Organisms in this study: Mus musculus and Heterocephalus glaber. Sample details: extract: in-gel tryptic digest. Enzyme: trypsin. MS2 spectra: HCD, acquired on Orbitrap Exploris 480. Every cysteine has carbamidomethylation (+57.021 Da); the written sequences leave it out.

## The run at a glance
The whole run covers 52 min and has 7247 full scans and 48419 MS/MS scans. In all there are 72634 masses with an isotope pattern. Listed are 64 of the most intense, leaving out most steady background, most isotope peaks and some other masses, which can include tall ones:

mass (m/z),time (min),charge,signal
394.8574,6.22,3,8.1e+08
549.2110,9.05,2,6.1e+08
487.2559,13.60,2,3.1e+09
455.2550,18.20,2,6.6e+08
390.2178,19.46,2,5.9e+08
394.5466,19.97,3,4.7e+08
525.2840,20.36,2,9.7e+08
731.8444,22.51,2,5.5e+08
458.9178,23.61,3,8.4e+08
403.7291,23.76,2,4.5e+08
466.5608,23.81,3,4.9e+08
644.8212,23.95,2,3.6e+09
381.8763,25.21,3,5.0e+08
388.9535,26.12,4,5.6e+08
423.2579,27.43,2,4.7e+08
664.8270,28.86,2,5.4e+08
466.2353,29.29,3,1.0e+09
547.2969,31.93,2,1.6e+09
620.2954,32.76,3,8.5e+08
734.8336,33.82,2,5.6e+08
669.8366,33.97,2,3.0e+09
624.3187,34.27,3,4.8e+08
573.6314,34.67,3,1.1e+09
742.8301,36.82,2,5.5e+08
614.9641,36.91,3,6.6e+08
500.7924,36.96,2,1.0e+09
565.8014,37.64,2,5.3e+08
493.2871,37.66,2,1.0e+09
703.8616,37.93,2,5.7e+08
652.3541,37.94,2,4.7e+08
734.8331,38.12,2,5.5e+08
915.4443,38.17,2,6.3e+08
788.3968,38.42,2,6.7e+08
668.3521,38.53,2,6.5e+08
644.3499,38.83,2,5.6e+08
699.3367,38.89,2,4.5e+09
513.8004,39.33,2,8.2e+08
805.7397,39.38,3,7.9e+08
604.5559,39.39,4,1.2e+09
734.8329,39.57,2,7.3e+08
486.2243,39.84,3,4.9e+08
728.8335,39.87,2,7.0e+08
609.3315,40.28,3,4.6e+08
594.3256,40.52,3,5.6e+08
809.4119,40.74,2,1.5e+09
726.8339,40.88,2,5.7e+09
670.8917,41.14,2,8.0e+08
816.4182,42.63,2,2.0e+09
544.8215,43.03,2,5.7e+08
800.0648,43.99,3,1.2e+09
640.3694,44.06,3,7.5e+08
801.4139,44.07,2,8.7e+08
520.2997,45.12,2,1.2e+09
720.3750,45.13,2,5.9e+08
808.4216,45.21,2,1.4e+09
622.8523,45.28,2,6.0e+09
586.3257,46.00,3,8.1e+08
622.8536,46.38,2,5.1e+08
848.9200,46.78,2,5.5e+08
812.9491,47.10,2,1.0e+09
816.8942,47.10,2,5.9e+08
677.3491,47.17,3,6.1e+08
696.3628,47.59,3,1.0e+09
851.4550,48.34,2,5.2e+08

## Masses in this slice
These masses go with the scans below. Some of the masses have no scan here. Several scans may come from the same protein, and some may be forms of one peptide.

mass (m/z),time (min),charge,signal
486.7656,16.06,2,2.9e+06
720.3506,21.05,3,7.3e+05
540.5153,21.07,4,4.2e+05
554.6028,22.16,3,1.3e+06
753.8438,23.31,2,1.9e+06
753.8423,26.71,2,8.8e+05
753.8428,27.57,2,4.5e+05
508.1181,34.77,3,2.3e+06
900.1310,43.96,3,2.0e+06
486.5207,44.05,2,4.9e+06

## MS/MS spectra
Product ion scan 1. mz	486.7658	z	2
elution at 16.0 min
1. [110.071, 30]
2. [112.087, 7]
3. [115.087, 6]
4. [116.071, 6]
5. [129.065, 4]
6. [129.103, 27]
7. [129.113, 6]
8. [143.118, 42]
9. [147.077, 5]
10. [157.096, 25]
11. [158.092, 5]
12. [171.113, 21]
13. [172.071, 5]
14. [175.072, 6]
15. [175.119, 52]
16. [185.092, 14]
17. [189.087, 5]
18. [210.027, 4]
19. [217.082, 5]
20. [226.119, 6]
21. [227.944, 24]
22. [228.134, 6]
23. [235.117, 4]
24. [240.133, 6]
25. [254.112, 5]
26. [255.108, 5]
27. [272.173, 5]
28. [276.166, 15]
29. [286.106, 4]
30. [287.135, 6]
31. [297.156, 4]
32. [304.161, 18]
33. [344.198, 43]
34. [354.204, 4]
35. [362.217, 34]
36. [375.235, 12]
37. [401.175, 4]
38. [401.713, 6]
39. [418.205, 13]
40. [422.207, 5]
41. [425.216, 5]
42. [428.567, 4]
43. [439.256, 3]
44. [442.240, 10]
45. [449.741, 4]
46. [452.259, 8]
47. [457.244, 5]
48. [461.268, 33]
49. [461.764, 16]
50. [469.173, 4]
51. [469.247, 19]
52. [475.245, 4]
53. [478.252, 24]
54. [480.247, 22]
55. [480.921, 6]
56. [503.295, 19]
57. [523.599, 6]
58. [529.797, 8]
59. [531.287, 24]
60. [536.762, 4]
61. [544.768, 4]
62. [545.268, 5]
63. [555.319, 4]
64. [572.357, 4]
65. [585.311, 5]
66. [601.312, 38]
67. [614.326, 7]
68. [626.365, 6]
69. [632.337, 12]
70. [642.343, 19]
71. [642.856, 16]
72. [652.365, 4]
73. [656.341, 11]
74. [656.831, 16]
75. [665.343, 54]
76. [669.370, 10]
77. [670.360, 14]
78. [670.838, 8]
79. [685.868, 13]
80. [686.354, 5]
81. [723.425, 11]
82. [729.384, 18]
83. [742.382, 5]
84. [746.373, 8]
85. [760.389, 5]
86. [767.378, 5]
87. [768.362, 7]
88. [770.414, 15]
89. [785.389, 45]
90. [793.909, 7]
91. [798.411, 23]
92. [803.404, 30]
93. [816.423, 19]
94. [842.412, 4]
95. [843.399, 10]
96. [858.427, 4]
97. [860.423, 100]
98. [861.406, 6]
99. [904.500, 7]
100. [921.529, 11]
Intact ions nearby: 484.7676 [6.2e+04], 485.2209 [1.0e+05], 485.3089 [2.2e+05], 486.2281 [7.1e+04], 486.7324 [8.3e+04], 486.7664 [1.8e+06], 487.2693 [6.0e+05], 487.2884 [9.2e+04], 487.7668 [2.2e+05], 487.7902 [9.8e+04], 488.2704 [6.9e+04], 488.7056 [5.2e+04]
Annotated peaks: y1 +R = 175.119, y2 +E = 304.161, y3 +N = 418.205, y4 +I = 531.287, y5(2+) +R = 344.198, y6(2+) +D = 401.713, b2 +GL = 171.113, b4 +DR = 442.240, b5 +I = 555.319, b6 +N = 669.370, b7 +E = 798.411, y1-17 = 158.092, y2-17 = 287.135, y3-17 = 401.175, y5-17 = 670.360, y6-17 = 785.389, y7-17(2+) = 449.741, b4-17 = 425.216, a2 = 143.118, a7 = 770.414, p-17(2+) = 478.252, Imm-R-17 = 112.087, Imm-R = 129.113
Rank 1: GLDRINER (0.99)

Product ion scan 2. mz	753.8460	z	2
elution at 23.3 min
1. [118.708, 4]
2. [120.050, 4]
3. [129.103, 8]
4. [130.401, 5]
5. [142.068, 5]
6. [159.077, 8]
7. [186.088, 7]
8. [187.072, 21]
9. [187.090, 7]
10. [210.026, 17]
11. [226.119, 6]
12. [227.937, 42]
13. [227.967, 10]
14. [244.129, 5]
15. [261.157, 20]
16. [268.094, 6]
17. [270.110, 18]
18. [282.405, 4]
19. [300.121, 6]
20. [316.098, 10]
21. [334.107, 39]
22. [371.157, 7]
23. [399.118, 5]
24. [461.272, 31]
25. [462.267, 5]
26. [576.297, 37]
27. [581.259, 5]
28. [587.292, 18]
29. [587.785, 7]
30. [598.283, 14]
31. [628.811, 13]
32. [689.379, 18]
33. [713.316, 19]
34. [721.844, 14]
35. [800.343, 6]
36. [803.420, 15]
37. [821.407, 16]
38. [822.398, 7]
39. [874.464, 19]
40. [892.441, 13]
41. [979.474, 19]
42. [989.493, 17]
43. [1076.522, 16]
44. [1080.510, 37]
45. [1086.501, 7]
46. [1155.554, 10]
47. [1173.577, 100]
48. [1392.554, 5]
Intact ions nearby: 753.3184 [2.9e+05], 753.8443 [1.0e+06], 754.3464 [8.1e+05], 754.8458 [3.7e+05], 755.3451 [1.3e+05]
Annotated peaks: y2 +NK = 261.157, y4 +SI = 461.272, y5 +N[Deamidated] = 576.297, y6 +L = 689.379, y7 +N = 803.420, y8 +A = 874.464, y9 +D = 989.493, y10 +S = 1076.522, y11 +P = 1173.577, y11(2+) = 587.292, b2 +DA = 187.072, b3 +M[Oxidation] = 334.107, y1-18 = 129.103, y2-17 = 244.129, b3-64 = 270.110, b3-18 = 316.098, a2 = 159.077, p-64(2+) = 721.844, internal AN = 186.088, internal PSD = 300.121, internal PSDA = 371.157, internal PSDANL = 598.283
Rank 1: DAM[Oxidation]PSDANLN[Deamidated]SINK (0.90)

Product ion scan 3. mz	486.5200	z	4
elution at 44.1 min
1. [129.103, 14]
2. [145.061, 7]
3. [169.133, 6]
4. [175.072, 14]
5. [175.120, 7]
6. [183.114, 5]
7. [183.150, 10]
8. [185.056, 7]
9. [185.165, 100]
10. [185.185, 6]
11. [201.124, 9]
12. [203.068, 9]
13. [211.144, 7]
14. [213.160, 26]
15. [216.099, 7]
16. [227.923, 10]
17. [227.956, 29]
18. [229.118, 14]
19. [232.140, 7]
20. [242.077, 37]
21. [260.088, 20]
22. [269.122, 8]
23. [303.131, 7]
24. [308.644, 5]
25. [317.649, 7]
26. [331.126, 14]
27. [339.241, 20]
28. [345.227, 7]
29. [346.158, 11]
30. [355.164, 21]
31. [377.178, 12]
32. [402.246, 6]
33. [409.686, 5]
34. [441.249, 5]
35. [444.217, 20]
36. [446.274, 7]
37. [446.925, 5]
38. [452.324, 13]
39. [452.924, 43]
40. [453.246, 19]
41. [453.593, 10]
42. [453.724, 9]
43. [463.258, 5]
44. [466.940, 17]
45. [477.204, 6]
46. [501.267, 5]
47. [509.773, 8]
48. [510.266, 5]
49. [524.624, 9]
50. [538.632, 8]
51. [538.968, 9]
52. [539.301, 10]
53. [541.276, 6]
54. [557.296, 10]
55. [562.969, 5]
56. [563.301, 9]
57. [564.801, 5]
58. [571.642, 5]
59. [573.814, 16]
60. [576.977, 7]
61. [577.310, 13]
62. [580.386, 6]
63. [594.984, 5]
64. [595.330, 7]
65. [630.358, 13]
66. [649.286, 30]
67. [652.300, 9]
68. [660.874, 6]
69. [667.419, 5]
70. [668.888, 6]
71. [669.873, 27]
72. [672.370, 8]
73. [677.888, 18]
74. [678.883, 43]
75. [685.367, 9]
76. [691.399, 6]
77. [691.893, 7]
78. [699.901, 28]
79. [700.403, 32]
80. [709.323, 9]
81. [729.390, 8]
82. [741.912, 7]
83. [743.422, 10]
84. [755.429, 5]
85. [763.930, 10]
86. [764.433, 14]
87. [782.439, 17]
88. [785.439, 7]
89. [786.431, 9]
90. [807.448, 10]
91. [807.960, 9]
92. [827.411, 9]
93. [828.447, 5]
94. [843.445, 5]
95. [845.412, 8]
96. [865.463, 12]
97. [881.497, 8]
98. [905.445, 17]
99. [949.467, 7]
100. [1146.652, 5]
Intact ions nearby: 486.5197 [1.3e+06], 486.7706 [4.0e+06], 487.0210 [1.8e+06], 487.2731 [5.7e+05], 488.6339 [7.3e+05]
Annotated peaks: none
Rank 1: no reliable match

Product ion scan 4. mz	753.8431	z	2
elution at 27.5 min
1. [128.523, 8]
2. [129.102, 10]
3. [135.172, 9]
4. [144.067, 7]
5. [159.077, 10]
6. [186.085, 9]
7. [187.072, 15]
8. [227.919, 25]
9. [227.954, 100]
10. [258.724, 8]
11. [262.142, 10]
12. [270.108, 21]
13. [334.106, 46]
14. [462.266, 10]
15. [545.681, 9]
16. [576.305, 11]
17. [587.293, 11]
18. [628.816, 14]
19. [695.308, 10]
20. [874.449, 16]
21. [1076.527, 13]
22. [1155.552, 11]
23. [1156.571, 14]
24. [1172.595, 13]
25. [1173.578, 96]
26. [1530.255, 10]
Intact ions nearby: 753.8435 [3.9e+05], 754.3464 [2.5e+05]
Same precursor as scan 2, but 4 min later. A modification may sit on another residue here, which would move the fragments between the two sites. The peaks in common include that scan's b2, b3, y5, y10, y11 and y11(2+).
Annotated peaks: y2 +N[Deamidated]K = 262.142, y5 +NSI = 576.305, y10 = 1076.527, y11 +P = 1173.578, y11(2+) = 587.293, b2 +DA = 187.072, b3 +M[Oxidation] = 334.106, y1-18 = 129.102, y11-18 = 1155.552, y11-17 = 1156.571, b3-64 = 270.108, a2 = 159.077
Rank 1: DAM[Oxidation]PSDANLNSIN[Deamidated]K (0.85); or anything else (0.15)

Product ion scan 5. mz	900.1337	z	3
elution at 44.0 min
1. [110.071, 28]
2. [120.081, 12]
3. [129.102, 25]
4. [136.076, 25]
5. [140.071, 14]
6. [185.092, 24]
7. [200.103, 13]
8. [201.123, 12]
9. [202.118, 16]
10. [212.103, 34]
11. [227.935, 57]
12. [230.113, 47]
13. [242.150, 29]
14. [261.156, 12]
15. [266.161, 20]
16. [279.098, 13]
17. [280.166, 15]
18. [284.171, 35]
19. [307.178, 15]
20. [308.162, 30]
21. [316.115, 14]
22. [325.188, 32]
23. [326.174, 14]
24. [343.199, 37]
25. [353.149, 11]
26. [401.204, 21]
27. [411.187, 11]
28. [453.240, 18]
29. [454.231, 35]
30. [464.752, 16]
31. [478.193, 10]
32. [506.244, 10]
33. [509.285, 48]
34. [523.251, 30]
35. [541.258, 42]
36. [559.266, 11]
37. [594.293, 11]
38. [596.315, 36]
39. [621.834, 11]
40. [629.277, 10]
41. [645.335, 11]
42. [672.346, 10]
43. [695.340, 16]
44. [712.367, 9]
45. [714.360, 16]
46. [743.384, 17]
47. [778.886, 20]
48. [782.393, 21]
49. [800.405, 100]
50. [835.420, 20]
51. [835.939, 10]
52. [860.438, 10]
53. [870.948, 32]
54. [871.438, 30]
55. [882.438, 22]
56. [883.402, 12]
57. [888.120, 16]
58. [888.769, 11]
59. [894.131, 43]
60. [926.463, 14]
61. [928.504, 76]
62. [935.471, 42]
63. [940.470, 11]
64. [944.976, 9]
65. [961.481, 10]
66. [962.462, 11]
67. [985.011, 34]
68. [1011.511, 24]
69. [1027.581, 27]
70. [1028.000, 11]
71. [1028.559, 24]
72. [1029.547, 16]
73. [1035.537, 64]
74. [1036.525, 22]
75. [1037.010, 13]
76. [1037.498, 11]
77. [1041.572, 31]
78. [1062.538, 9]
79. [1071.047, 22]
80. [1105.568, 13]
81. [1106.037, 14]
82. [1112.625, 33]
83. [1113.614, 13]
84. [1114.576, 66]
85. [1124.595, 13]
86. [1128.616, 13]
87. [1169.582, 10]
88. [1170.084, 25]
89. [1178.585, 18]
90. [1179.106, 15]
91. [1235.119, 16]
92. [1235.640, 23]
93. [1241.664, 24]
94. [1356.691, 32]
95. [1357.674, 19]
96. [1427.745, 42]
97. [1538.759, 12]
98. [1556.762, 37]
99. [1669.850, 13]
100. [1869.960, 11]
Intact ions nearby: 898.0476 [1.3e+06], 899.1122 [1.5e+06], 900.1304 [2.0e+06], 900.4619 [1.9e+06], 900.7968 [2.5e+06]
Annotated peaks: y2 +HK = 284.171, y4 +PQ = 509.285, y5 +S = 596.315, y6 +F = 743.384, y7 +G = 800.405, y8 +K = 928.504, y8(2+) = 464.752, y9 +I = 1041.572, y10 +A = 1112.625, y11 +E = 1241.664, y12 +D = 1356.691, y13 +A = 1427.745, y13(2+) = 714.360, y14 +E = 1556.762, y14(2+) = 778.886, y15 +I = 1669.850, y15(2+) = 835.420, y16(2+) +A = 870.948, y17 +E = 1869.960, y17(2+) = 935.471, y18(2+) +V = 985.011, y19(2+) +T = 1035.537, y20(2+) +A = 1071.047, y21(2+) +S = 1114.576, y22(2+) +Q = 1178.585, y23(2+) +L = 1235.119, b2 +QT = 230.113, b3 +L = 343.199, y1-18 = 129.102, y2-18 = 266.161, y7-18 = 782.393, y14-18 = 1538.759, y17-18(2+) = 926.463, y20-17(2+) = 1062.538, y21-18(2+) = 1105.568, y21-17(2+) = 1106.037, y22-18(2+) = 1169.582, y22-17(2+) = 1170.084, b2-18 = 212.103, b3-18 = 325.188, b3-17 = 326.174, b4-18 = 453.240, b4-17 = 454.231, b5-17 = 541.258, b7-18 = 712.367, b9-18 = 940.470, b10-18 = 1011.511, b11-18 = 1124.595, a2 = 202.118, p-18(3+) = 894.131, internal SP = 185.092, internal TV = 201.123, internal LQ = 242.150, internal EAD = 316.115, internal ATVE = 401.204, Imm-H = 110.071, Imm-F = 120.081
Rank 1: QTLQSATVEAIEADEAIKGFSPQHK (0.99)

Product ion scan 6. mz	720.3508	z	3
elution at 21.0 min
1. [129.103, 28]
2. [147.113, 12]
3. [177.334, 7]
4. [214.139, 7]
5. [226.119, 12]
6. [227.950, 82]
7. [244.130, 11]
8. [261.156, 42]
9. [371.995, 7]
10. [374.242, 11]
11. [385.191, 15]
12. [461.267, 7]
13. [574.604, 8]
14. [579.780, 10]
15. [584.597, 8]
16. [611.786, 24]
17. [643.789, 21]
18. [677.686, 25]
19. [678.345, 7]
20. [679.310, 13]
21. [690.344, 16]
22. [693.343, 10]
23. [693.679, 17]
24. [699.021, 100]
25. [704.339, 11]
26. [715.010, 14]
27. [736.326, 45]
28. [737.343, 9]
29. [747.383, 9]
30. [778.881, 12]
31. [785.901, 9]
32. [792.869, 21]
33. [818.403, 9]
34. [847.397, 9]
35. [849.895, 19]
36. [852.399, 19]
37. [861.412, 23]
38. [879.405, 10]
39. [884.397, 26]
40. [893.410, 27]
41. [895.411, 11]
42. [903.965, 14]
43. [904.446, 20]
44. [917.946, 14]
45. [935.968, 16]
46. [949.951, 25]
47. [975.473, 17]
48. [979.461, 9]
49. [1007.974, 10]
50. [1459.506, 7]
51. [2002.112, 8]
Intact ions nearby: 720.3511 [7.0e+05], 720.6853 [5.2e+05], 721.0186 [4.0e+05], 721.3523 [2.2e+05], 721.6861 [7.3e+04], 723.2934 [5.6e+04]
Annotated peaks: y1 +K = 147.113, y2 +N = 261.156, y3 +I = 374.242, y4 +S = 461.267, b6(2+) = 385.191, b11(2+) = 643.789, b12(2+) +A = 679.310, b13(2+) +N = 736.326, b14(2+) +L = 792.869, b15(2+) +N = 849.895, b16(2+) +S = 893.410, b17(2+) +I = 949.951, y1-18 = 129.103, y2-17 = 244.130, b16-18(2+) = 884.397, p-64(3+) = 699.021
Rank 1: M[Oxidation]PPRRDAM[Oxidation]PSDANLNSINK (0.99)

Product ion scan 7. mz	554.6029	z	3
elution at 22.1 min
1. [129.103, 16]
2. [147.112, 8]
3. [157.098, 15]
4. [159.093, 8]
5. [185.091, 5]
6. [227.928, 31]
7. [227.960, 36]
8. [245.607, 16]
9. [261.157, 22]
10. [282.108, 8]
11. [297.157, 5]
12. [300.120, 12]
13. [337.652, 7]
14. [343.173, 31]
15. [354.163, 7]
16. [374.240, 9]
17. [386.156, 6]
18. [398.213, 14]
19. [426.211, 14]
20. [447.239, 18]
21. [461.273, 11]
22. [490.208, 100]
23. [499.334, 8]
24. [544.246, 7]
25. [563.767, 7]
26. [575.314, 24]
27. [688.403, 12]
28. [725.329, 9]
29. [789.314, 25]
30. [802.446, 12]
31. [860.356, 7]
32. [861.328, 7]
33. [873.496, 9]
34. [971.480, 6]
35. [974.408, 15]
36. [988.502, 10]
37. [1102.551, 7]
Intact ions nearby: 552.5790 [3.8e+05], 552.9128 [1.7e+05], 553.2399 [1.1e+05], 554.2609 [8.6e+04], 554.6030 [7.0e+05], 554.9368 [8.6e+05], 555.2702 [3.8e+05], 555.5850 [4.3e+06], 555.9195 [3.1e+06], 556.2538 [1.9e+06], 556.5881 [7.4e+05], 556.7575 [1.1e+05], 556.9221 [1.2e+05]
Relative to scan 6, the neutral mass is about 497.24 Da lighter. Recurring here: that scan's y1, y2, y3 and y4. Moved by the same mass, divided by the ion's charge: that scan's b14(2+) to 544.246 (b10(2+) here).
Annotated peaks: y1 +K = 147.112, y2 +N = 261.157, y3 +I = 374.240, y4 +S = 461.273, y5 +N = 575.314, y6 +L = 688.403, y7 +N = 802.446, y8 +A = 873.496, y9 +D = 988.502, b3 +RDA = 343.173, b4 +M[Oxidation] = 490.208, b4(2+) = 245.607, b6(2+) +PS = 337.652, b7 +D = 789.314, b8 +A = 860.356, b9 +N = 974.408, b10(2+) +L = 544.246, y1-18 = 129.103, y9-17 = 971.480, b4-64 = 426.211, b7-18(2+) = 386.156, internal PS-28 = 157.098, internal PS = 185.091, internal PSD-18 = 282.108, internal PSD = 300.120
Rank 1: RDAM[Oxidation]PSDANLNSINK (0.99)

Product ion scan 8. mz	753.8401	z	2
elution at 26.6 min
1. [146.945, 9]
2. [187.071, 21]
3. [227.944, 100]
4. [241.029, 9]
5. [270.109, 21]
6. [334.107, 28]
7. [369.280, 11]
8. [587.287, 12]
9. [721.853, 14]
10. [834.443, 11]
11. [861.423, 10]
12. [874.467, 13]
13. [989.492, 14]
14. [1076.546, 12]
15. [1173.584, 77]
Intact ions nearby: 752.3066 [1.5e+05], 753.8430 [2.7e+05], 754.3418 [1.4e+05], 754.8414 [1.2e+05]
Annotated peaks: y8 = 874.467, y9 +D = 989.492, y11 +PS = 1173.584, y11(2+) = 587.287, b2 +DA = 187.071, b3 +M[Oxidation] = 334.107, b3-64 = 270.109
Rank 1: DAM[Oxidation]PSDAN[Deamidated]LNSINK (0.30); or DAM[Oxidation]PSDANLNSIN[Deamidated]K (0.25); or DAM[Oxidation]PSDANLN[Deamidated]SINK (0.25); or anything else (0.20)

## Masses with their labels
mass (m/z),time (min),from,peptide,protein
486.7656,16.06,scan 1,GLDRINER,Ppp3ca (or a close relative)
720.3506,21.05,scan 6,M[Oxidation]PPRRDAM[Oxidation]PSDANLNSINK,Ppp3ca
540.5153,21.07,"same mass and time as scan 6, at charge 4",M[Oxidation]PPRRDAM[Oxidation]PSDANLNSINK,Ppp3ca
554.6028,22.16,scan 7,RDAM[Oxidation]PSDANLNSINK,Ppp3ca
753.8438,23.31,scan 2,DAM[Oxidation]PSDANLN[Deamidated]SINK,Ppp3ca
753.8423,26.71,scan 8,DAM[Oxidation]PSDAN[Deamidated]LNSINK (only a guess),"Ppp3ca, if the peptide is right"
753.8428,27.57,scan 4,DAM[Oxidation]PSDANLNSIN[Deamidated]K,Ppp3ca
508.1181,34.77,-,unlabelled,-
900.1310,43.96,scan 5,QTLQSATVEAIEADEAIKGFSPQHK,Ppp3ca
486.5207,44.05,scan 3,unlabelled,-

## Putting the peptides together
- Scans 1, 2, 4, 5, 6 and 7: 5 peptides of Protein phosphatase 3 catalytic subunit alpha (Ppp3ca, P63328, Mus musculus). These scans cover residues 442-466 and 475-501 of its 521 residues. 1 of the peptides could also come from a close relative. Scan 8 may belong here too.